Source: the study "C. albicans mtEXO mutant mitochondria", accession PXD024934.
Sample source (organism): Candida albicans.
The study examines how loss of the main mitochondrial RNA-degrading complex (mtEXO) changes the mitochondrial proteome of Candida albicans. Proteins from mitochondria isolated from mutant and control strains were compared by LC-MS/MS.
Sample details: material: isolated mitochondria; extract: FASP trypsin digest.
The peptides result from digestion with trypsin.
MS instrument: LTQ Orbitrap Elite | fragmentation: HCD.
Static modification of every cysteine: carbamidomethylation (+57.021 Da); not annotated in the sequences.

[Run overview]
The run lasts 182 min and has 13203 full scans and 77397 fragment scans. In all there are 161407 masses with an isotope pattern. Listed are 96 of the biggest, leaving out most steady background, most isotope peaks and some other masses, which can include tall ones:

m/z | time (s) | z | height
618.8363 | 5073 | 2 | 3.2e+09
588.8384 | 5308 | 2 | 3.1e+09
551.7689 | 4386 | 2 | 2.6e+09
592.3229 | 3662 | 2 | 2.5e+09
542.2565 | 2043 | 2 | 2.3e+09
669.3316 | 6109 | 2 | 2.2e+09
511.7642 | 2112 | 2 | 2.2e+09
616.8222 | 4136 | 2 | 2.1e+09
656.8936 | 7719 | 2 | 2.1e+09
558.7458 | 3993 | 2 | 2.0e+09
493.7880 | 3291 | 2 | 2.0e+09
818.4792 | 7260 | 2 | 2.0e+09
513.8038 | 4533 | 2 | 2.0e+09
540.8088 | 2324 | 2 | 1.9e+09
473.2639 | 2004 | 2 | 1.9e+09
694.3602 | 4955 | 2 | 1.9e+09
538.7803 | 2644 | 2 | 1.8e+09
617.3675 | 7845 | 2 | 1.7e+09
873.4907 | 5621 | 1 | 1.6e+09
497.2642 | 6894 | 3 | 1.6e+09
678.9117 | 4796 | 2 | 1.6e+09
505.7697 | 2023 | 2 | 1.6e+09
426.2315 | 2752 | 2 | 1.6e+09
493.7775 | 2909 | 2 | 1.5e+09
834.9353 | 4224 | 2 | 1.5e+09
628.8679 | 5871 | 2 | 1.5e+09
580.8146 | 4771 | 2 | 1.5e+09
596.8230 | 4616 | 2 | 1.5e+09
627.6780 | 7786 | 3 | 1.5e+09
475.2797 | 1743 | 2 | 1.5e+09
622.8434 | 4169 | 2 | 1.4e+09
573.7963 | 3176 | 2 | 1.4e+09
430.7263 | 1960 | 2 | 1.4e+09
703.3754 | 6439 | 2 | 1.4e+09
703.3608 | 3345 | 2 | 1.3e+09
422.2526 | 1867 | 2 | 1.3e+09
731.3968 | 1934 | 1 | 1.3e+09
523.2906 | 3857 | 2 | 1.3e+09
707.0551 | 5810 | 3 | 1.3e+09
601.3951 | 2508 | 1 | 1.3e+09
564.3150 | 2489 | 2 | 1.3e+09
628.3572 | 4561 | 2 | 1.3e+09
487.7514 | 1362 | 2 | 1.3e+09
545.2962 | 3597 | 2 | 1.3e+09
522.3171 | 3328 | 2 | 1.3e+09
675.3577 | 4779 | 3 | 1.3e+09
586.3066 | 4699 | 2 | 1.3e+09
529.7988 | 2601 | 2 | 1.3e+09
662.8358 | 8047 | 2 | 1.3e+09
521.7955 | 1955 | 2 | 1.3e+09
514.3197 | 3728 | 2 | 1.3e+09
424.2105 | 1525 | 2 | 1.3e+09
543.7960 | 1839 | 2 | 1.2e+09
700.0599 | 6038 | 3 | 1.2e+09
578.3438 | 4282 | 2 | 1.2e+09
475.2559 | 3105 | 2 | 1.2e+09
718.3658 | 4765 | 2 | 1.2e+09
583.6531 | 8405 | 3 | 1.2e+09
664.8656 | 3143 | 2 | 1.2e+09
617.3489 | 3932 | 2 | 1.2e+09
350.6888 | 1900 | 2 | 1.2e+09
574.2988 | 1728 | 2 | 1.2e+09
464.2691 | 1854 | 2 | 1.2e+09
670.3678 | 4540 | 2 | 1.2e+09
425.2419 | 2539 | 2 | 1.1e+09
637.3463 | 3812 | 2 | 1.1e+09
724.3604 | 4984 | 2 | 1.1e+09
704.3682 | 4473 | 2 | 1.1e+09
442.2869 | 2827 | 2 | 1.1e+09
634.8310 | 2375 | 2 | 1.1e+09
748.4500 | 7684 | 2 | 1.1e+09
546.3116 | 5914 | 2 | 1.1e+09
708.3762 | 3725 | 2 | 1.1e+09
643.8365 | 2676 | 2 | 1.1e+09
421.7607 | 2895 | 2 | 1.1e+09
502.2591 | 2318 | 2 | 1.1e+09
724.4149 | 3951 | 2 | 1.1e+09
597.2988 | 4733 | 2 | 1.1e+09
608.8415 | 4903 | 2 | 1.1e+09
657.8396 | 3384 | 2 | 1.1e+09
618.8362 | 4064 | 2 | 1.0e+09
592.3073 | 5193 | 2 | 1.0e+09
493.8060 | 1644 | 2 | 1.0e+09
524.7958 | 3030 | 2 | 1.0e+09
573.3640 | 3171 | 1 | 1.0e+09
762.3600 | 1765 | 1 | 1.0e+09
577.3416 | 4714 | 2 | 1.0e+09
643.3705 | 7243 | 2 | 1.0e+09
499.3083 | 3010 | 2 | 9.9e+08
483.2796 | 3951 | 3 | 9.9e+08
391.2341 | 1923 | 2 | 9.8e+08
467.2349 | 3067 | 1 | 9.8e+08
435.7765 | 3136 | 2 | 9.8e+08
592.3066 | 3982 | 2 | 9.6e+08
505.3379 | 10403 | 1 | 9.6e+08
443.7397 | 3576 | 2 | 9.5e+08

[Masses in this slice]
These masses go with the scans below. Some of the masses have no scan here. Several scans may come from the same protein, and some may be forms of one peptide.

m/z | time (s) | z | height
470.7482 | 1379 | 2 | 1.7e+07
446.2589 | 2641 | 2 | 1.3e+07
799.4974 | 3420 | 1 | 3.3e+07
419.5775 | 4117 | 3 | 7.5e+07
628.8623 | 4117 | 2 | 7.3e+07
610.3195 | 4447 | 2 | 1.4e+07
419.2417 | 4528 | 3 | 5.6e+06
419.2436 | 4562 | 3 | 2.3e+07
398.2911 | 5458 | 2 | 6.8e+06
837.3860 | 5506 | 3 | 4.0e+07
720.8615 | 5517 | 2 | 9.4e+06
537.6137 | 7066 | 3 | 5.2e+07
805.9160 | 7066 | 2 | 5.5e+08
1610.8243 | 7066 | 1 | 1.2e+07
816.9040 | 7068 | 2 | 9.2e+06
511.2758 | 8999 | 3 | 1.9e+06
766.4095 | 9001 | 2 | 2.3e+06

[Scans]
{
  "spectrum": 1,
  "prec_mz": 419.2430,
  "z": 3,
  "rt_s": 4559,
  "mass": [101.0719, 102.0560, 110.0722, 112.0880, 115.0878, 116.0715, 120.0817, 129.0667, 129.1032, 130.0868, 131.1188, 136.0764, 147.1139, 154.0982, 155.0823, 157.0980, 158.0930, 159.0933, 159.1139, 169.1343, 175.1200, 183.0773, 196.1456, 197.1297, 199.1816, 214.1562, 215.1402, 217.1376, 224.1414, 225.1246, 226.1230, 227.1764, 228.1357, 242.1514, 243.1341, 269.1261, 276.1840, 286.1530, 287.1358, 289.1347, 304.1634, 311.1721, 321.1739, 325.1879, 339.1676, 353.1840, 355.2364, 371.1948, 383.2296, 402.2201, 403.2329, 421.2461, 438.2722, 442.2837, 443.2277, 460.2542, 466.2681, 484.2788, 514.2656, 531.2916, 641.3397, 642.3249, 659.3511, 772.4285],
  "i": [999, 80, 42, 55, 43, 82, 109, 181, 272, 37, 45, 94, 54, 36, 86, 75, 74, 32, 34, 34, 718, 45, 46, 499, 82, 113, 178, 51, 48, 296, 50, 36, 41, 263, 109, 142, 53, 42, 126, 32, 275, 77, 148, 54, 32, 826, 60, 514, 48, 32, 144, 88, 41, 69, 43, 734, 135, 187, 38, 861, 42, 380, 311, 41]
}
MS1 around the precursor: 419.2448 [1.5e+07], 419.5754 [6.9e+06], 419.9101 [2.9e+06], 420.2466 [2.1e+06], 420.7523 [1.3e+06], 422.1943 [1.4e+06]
Call: ELQLIQAGVER, probability 90%
Assigned peaks: immonium Q = 101.07; a1 = 102.06; immonium R-NH3 = 112.09; int AG = 129.07; int GV-CO = 129.10; int GV = 157.10; y1-NH3 = 158.09; y1 = 175.12; int LI-CO = 199.18; int LQ-CO = 214.16; a2 = 215.14; b2-H2O = 225.12; int LI = 227.18; int AGV = 228.14; int LQ = 242.15; b2 = 243.13; y2-H2O = 286.15; y2-NH3 = 287.14; y2 = 304.16; y6-H2O^2 = 321.17; b3-H2O = 353.18; int LQL = 355.24; b3 = 371.19; y3 = 403.23; y4-NH3 = 443.23; y4 = 460.25; b4-H2O = 466.27; b4 = 484.28; y5-NH3 = 514.27; y5 = 531.29; y6-H2O = 641.34; y6-NH3 = 642.32; y6 = 659.35; y7 = 772.43

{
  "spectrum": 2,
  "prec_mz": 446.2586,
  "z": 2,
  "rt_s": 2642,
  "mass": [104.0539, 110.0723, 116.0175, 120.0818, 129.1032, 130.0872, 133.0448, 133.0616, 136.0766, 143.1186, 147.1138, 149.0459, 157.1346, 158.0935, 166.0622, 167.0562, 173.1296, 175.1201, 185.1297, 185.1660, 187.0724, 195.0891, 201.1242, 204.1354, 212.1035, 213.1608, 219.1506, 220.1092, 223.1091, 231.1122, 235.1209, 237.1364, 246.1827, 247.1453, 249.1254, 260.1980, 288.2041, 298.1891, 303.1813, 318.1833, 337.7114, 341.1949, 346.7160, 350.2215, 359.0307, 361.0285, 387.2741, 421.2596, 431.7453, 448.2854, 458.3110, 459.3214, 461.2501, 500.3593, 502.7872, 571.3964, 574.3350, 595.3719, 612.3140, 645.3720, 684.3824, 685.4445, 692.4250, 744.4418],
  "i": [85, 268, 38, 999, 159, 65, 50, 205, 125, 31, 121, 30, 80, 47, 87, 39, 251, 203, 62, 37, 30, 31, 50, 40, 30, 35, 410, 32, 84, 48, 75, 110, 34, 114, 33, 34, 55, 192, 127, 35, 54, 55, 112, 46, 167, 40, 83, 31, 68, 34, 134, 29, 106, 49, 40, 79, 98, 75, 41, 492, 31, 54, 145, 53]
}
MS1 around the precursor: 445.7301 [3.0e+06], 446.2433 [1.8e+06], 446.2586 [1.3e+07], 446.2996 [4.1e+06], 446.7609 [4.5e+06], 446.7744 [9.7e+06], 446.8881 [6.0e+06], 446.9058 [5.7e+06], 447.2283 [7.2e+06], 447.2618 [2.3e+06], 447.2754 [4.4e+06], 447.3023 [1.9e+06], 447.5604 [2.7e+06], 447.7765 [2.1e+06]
Call: FVALANTR, probability 98%
Assigned peaks: immonium F = 120.08; y1-NH3 = 158.09; y1 = 175.12; a2 = 219.15; b2 = 247.15; b3 = 318.18; y4 = 461.25; y5 = 574.34; y6 = 645.37; y7 = 744.44
Likely co-fragmented peptide: VHLACFGDVHGK (3+), giving y1 = 147.11; y2 = 204.14; b2 = 237.14; y3 = 341.19; b3 = 350.22; b4 = 421.26; y6 = 612.31

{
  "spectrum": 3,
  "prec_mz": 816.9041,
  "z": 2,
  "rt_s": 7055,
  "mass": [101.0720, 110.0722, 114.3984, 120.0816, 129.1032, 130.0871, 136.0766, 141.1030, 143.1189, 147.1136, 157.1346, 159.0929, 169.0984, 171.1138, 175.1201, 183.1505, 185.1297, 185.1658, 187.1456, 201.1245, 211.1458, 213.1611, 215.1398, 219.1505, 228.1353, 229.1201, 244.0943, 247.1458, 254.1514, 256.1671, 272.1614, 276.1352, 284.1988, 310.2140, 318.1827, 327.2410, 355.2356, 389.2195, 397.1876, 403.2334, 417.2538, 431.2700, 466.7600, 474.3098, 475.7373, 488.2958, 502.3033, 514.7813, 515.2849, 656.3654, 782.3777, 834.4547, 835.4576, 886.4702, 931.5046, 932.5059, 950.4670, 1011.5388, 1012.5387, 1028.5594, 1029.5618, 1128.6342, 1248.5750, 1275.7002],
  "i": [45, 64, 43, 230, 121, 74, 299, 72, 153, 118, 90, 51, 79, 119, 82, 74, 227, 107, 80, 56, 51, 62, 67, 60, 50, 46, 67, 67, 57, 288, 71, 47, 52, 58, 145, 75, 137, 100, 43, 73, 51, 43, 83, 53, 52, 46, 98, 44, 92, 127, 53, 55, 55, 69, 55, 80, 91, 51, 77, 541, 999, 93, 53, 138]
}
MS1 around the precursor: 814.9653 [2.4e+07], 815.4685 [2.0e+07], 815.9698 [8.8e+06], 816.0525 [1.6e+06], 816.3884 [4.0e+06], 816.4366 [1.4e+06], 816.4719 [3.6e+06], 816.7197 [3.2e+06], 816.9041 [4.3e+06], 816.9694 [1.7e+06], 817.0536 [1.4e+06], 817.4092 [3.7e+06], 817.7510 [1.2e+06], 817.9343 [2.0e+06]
Call: GLTLEEIDELYSTK and a sodium ion in place of a proton (+21.982 Da), position not fixed by the fragments, probability 35%
Assigned peaks: y1-H2O = 129.10; y1-NH3 = 130.09; immonium Y = 136.08; a2 = 143.12; y1 = 147.11; b2 = 171.11; b3-H2O = 254.15; b3 = 272.16; y10 = 1248.58

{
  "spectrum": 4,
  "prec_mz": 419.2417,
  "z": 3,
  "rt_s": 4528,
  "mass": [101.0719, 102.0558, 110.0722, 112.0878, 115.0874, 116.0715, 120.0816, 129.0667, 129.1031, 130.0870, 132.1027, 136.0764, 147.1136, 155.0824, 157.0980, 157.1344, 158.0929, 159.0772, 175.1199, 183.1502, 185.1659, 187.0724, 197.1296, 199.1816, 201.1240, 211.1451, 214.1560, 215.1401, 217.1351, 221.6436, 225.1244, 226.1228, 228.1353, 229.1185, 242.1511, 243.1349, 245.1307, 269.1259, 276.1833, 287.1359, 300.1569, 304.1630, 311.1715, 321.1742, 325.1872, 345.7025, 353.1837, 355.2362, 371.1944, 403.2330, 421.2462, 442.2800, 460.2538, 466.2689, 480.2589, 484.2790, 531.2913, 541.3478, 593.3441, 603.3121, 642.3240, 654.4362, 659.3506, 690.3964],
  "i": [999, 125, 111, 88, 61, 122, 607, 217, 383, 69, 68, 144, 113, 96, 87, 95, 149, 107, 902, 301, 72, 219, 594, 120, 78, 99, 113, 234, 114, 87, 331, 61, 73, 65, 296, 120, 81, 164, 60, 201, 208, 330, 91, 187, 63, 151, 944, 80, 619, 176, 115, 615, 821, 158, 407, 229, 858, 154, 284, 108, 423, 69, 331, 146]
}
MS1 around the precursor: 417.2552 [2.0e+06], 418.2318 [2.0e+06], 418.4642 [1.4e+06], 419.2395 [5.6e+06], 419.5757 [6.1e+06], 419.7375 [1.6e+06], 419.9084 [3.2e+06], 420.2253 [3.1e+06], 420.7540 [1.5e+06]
Same precursor as scan 1. Recurring here: scan 1's b3, b4, y1, y2, y3, y4, y5 and y6.
Call: ELQLIQAGVER, probability 99%
Assigned peaks: immonium Q = 101.07; a1 = 102.06; immonium R-NH3 = 112.09; int AG = 129.07; int GV-CO = 129.10; int GV = 157.10; y1-NH3 = 158.09; y1 = 175.12; int VE-CO = 201.12; int LQ-CO = 214.16; a2 = 215.14; b2-H2O = 225.12; int AGV = 228.14; int VE = 229.12; int LQ = 242.15; b2 = 243.13; y2-NH3 = 287.14; y2 = 304.16; y6-H2O^2 = 321.17; b3-H2O = 353.18; int LQL = 355.24; b3 = 371.19; y3 = 403.23; y4 = 460.25; b4-H2O = 466.27; b4 = 484.28; y5 = 531.29; y6-NH3 = 642.32; y6 = 659.35

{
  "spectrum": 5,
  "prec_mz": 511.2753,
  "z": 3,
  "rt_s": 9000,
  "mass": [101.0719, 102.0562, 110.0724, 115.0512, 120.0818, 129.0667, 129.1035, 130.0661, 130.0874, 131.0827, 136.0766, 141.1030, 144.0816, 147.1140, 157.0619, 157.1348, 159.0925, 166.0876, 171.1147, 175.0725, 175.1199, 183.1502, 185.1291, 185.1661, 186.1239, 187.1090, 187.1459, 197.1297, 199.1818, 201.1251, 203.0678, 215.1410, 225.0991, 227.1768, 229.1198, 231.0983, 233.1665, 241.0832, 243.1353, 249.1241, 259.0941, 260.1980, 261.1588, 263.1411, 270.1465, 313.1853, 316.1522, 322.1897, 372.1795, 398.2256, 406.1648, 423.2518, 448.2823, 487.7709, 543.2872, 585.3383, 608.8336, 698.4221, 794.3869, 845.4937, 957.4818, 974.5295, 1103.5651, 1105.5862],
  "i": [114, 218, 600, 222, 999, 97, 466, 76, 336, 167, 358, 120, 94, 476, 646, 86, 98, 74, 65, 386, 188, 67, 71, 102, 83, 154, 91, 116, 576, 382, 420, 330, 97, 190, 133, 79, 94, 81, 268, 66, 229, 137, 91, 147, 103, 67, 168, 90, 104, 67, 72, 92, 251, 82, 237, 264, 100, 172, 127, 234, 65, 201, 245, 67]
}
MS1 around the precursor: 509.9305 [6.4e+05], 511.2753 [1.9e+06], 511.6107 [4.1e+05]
Call: SDIIEEFLHSTLK, probability 99%
Assigned peaks: immonium E = 102.06; immonium H = 110.07; immonium F = 120.08; y1-H2O = 129.10; y1-NH3 = 130.09; y1 = 147.11; a2 = 175.07; int TL-CO = 187.15; int TL-H2O = 197.13; int II-CO = 199.18; int DI-CO = 201.13; b2 = 203.07; int TL = 215.14; int HS = 225.10; int II = 227.18; int DI = 229.12; int EE-CO = 231.10; int FL-CO = 233.17; int EE-H2O = 241.08; int IE = 243.14; int EE = 259.09; y2 = 260.20; int FL = 261.16; b3 = 316.15; int IEE = 372.18; int EEF = 406.16; y7^2 = 423.25; y4 = 448.28; y8^2 = 487.77; y9-H2O^2 = 543.29; y5 = 585.34; y10^2 = 608.83; y6 = 698.42; y7 = 845.49; y8 = 974.53; y9 = 1103.57

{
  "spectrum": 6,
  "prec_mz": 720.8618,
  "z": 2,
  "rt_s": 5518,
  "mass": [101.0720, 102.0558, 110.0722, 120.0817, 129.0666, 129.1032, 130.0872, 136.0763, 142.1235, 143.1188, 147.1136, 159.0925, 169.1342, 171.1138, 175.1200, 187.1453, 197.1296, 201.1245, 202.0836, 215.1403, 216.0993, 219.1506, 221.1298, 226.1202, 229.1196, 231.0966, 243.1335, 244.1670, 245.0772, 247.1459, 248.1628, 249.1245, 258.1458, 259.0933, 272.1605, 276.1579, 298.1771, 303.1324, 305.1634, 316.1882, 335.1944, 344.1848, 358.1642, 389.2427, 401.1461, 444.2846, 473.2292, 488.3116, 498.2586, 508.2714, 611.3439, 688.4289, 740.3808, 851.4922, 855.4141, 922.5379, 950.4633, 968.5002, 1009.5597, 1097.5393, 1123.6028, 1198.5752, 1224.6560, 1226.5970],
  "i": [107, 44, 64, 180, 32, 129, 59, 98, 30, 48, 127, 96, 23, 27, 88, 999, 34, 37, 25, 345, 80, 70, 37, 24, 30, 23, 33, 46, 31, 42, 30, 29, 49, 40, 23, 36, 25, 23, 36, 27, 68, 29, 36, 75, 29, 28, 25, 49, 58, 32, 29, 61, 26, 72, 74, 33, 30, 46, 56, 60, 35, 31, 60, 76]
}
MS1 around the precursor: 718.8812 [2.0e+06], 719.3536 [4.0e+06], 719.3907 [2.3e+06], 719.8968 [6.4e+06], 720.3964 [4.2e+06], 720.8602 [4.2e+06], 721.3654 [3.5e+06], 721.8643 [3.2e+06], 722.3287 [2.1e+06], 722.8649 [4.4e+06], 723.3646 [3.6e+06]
Call: TLEEIDELYSTK, probability 99%
Assigned peaks: immonium E = 102.06; y1-H2O = 129.10; y1-NH3 = 130.09; immonium Y = 136.08; y1 = 147.11; a2 = 187.15; b2-H2O = 197.13; int ID-CO = 201.12; b2 = 215.14; int ID = 229.12; int EE-CO = 231.10; int LE = 243.13; int DE = 245.08; y2 = 248.16; int EE = 259.09; a3 = 316.19; y3 = 335.19; b3 = 344.18; int EID = 358.16; b4 = 473.23; y4 = 498.26; y5 = 611.34; y6 = 740.38; y7 = 855.41; y8 = 968.50; y9 = 1097.54; y10 = 1226.60

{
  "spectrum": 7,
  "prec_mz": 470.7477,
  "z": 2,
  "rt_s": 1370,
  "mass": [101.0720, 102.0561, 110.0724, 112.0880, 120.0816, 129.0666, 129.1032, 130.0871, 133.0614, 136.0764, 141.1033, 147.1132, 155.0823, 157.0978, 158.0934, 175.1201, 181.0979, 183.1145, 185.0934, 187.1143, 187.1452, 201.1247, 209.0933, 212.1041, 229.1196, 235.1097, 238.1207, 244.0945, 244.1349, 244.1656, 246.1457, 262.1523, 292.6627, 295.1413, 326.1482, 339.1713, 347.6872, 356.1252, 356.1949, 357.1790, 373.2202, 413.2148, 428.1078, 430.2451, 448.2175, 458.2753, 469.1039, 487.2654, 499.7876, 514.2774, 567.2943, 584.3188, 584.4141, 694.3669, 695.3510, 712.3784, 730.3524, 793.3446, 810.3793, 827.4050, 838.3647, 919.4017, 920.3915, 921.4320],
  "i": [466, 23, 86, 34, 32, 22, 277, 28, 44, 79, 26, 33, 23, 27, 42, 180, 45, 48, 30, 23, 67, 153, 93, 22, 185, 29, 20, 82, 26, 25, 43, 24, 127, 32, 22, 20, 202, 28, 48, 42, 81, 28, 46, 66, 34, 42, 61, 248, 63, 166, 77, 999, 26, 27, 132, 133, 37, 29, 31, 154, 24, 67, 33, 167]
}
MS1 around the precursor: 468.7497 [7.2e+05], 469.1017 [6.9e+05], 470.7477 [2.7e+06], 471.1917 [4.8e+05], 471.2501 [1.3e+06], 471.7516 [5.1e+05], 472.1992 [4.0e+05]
Call: IDQPGGPTR, probability 99%
Assigned peaks: immonium Q = 101.07; immonium R-NH3 = 112.09; int PG = 155.08; y1-NH3 = 158.09; y1 = 175.12; a2 = 201.12; int PGG = 212.10; b2 = 229.12; int DQ = 244.09; y5^2 = 244.13; y6^2 = 292.66; b3-H2O = 339.17; y7-H2O^2 = 347.69; y3-NH3 = 356.19; b3 = 357.18; y3 = 373.22; y4-NH3 = 413.21; y4 = 430.25; y5 = 487.27; y6-NH3 = 567.29; y6 = 584.32; y7-H2O = 694.37; y7-NH3 = 695.35; y7 = 712.38; y8-NH3 = 810.38; y8 = 827.41

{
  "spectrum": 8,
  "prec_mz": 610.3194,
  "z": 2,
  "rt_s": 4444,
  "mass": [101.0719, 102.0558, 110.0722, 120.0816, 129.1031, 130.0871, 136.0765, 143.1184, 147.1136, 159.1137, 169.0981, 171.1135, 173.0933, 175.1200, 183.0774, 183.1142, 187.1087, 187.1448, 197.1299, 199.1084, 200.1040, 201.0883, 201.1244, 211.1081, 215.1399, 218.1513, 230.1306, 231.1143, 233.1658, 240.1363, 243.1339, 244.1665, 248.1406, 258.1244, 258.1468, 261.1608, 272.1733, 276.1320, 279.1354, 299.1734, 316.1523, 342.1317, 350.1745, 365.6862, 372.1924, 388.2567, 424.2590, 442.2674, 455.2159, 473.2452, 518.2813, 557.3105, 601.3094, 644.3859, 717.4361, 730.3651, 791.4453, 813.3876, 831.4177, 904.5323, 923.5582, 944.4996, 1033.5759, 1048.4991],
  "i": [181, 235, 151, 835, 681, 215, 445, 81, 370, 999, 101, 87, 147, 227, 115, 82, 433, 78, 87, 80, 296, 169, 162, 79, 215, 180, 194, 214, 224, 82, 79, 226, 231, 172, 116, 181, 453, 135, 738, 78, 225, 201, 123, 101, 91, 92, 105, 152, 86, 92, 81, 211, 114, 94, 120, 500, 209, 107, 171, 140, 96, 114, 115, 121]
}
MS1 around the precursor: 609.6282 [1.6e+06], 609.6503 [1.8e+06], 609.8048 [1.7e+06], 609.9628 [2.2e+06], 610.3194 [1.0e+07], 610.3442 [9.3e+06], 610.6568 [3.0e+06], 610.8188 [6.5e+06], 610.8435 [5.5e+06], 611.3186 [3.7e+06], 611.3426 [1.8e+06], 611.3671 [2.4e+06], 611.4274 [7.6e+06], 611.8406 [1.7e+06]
Call: QFLTPDEIEK, probability 85%
Assigned peaks: a1 = 101.07; immonium E = 102.06; immonium F = 120.08; y1-H2O = 129.10; y1-NH3 = 130.09; y1 = 147.11; a2 = 248.14; b2-H2O = 258.12; y2-H2O = 258.15; b2 = 276.13; int PDE = 342.13; y6^2 = 365.69; b3-NH3 = 372.19; int PDEI = 455.22; b4-NH3 = 473.25; y4 = 518.28; precursor-H2O^2 = 601.31; y6 = 730.37; b7-H2O = 813.39; y7 = 831.42; y8 = 944.50

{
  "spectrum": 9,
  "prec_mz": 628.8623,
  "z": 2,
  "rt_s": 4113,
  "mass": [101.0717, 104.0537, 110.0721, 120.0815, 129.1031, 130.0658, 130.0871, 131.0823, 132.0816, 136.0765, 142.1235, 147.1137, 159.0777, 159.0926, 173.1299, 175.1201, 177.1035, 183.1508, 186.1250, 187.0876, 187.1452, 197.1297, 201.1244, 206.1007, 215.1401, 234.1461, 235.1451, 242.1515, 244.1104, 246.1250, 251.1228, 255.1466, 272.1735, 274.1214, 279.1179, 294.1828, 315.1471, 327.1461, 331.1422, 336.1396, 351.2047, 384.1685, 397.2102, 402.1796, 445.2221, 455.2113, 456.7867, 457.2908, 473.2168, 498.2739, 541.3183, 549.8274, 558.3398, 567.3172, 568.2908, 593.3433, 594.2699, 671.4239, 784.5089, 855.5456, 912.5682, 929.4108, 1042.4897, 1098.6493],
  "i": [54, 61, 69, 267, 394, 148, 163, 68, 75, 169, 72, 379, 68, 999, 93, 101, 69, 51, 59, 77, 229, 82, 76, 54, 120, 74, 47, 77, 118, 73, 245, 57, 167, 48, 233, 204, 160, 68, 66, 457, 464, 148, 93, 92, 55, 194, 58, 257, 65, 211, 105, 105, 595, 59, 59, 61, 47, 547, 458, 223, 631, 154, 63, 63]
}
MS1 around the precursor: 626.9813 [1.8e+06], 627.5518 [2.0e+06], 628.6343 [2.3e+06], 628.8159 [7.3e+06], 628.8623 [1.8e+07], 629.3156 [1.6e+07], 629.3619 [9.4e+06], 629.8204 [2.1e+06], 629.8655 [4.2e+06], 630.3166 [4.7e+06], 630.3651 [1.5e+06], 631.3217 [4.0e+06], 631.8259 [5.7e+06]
Call: ASWGALITGKPR, probability 99%
Assigned peaks: a2 = 131.08; b2 = 159.08; immonium W = 159.09; y1 = 175.12; int GK = 186.13; int IT-CO = 187.15; int IT-H2O = 197.13; int IT = 215.14; int GAL = 242.15; int WG = 244.11; int SW-CO = 246.13; y2-NH3 = 255.15; y2 = 272.17; int SW = 274.12; int WGA = 315.15; b3-H2O = 327.15; int SWG = 331.14; b4-H2O = 384.17; b4 = 402.18; a5 = 445.22; b5-H2O = 455.21; y9^2 = 456.79; y4 = 457.29; b5 = 473.22; y5-NH3 = 541.32; y10^2 = 549.83; y5 = 558.34; b6-H2O = 568.29; y11^2 = 593.34; y6 = 671.42; y7 = 784.51; y8 = 855.55; y9 = 912.57; y10 = 1098.65

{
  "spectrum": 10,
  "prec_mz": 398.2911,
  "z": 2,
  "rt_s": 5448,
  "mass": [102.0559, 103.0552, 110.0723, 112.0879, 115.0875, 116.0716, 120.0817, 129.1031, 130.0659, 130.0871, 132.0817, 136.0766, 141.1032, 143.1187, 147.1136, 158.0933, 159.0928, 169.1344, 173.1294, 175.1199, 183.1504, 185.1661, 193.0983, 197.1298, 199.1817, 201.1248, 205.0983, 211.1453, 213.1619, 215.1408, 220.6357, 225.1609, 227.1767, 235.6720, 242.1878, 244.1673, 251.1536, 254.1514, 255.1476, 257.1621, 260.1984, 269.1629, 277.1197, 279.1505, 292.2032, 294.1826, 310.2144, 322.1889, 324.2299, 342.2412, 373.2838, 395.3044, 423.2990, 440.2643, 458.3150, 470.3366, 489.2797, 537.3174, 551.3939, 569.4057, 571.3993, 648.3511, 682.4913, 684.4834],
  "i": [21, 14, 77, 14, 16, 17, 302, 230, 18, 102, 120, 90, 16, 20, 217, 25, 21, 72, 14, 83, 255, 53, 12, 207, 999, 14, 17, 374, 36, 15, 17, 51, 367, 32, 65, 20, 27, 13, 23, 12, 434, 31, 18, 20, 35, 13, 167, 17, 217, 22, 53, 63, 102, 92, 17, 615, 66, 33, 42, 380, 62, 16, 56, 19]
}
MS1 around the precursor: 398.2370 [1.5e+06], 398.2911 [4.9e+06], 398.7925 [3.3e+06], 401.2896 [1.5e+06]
Call: LIVPILK, probability 95%
Assigned peaks: y1-H2O = 129.10; y1-NH3 = 130.09; y1 = 147.11; int VP-CO = 169.13; int PI-CO = 183.15; int IV-CO = 185.17; int VP = 197.13; a2 = 199.18; int PI = 211.15; int IV = 213.16; b2 = 227.18; y4^2 = 235.67; y2-H2O = 242.19; y2 = 260.20; int IVP = 310.21; int PIL = 324.23; y3 = 373.28; a4 = 395.30; b4 = 423.30; y4 = 470.34; y5 = 569.41; y6 = 682.49

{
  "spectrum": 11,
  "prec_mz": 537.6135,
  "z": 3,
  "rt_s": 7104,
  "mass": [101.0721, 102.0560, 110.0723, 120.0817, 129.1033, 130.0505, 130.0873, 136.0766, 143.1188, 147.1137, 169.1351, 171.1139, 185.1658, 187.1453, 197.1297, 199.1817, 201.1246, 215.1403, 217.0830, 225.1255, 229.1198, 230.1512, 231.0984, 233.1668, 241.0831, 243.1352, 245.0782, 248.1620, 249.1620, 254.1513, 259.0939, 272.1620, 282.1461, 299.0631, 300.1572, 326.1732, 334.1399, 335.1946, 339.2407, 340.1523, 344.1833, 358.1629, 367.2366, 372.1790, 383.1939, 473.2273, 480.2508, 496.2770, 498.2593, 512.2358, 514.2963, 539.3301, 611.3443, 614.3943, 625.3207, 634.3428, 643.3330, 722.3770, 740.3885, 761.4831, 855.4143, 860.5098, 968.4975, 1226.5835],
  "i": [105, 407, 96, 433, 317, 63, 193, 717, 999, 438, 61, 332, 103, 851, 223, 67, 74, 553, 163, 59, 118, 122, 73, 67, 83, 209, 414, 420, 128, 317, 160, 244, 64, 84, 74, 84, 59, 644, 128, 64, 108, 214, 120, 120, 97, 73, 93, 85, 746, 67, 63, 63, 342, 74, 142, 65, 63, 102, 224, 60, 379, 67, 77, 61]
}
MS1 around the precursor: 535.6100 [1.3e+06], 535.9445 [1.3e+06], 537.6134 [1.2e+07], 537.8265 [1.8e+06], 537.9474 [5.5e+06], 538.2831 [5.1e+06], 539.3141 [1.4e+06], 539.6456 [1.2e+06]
Relative to scan 6, this peptide measures about 170.11 Da heavier. The peaks in common include that scan's y2, y3, y4, y5, y6, y7, y8 and y10. Shifted by that mass: scan 6's b4 to 643.33 (b6 here).
Call: GLTLEEIDELYSTK, probability 99%
Assigned peaks: immonium E = 102.06; y1-H2O = 129.10; y1-NH3 = 130.09; immonium Y = 136.08; a2 = 143.12; y1 = 147.11; b2 = 171.11; int LT-CO = 187.15; int LT-H2O = 197.13; int ID-CO = 201.12; int LT = 215.14; int DE-CO = 217.08; int LE-H2O = 225.13; int ID = 229.12; y2-H2O = 230.15; int EE-CO = 231.10; int EE-H2O = 241.08; int LE = 243.14; int DE = 245.08; y2 = 248.16; b3-H2O = 254.15; int EE = 259.09; b3 = 272.16; int TLE-H2O = 326.17; y3 = 335.19; int EID-H2O = 340.15; int TLE = 344.18; int EID = 358.16; b4-H2O = 367.24; int LEE = 372.18; int TLEE = 473.23; y4-H2O = 480.25; b5-H2O = 496.28; y4 = 498.26; y5 = 611.34; b6-H2O = 625.32; b6 = 643.33; y6-H2O = 722.38; y6 = 740.39; y7 = 855.41; y8 = 968.50; y10 = 1226.58

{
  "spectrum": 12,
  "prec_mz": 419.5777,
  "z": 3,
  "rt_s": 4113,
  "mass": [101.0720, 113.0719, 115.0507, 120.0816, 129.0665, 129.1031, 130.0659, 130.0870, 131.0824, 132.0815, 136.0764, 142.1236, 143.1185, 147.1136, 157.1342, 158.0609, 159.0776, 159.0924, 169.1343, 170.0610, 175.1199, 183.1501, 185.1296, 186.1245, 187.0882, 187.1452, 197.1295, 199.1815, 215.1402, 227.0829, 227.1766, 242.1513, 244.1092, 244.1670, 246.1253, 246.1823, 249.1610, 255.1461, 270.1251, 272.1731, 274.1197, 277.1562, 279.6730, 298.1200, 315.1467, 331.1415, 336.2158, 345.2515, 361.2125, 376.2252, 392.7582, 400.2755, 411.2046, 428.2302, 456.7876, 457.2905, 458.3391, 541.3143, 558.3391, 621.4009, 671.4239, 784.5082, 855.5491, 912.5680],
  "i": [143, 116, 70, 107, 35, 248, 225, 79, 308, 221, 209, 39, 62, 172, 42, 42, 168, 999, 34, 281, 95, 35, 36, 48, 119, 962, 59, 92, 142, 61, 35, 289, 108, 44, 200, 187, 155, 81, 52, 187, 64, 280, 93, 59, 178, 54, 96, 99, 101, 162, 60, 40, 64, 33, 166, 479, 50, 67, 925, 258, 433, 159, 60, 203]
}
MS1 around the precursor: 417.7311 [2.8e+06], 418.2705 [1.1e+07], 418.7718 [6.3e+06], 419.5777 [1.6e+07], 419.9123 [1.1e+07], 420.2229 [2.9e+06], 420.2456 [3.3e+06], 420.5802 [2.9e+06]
Same neutral mass as scan 9, at another charge and at about the same time. The peaks in common include that scan's y2, y4, y5, y6, y7, y8, y9 and y9^2.
Call: ASWGALITGKPR, probability 99%
Assigned peaks: int GA-CO = 101.07; int GA = 129.07; a2 = 131.08; int AL-CO = 157.13; b2 = 159.08; immonium W = 159.09; y1 = 175.12; int AL = 185.13; int GK = 186.12; int IT-CO = 187.15; int IT-H2O = 197.13; int LI-CO = 199.18; int IT = 215.14; int LI = 227.18; int GAL = 242.15; int WG = 244.11; int SW-CO = 246.13; y2-NH3 = 255.15; y2 = 272.17; int SW = 274.12; y5^2 = 279.67; int WGA = 315.15; int SWG = 331.14; y6^2 = 336.22; y7^2 = 392.76; int WGAL = 428.23; y9^2 = 456.79; y4 = 457.29; y5-NH3 = 541.31; y5 = 558.34; y6 = 671.42; y7 = 784.51; y8 = 855.55; y9 = 912.57

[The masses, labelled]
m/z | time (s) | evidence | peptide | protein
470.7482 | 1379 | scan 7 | IDQPGGPTR | HGT6
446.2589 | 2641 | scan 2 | FVALANTR | PTC6
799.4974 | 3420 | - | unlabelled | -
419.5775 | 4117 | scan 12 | ASWGALITGKPR | HGT6
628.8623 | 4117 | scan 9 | ASWGALITGKPR | HGT6
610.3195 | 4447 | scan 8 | QFLTPDEIEK | PTC6
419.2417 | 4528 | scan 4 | ELQLIQAGVER | HGT6
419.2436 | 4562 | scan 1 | ELQLIQAGVER | HGT6
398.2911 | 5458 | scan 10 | LIVPILK | PTC6
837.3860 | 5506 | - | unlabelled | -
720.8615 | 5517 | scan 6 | TLEEIDELYSTK | HGT6
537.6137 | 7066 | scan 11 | GLTLEEIDELYSTK | HGT6
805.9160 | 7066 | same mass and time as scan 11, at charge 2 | GLTLEEIDELYSTK | HGT6
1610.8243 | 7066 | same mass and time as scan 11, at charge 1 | GLTLEEIDELYSTK | HGT6
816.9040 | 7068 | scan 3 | GLTLEEIDELYSTK and a sodium ion in place of a proton (+21.982 Da), position not fixed by the fragments (only a guess) | HGT6, if the peptide is right
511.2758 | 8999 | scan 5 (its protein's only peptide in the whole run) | SDIIEEFLHSTLK | Telomere length regulation protein conserved domain-containing protein (A0A1D8PQI3) (rests on one peptide)
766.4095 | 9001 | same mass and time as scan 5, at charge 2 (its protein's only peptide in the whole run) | SDIIEEFLHSTLK | Telomere length regulation protein conserved domain-containing protein (A0A1D8PQI3) (rests on one peptide)

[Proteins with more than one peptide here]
- Scans 1, 4, 6, 7, 9, 11 and 12: 5 peptides of Hexose transporter (HGT6, Q5AD47). These scans cover residues 277-287, 294-305, 399-407 and 503-516 of its 550 residues. Scan 3 may belong here too.
- Scans 2, 8 and 10: 3 peptides of Type 2C protein phosphatase (PTC6, Q59MW1). These scans cover residues 47-53, 282-289 and 320-329 of its 433 residues.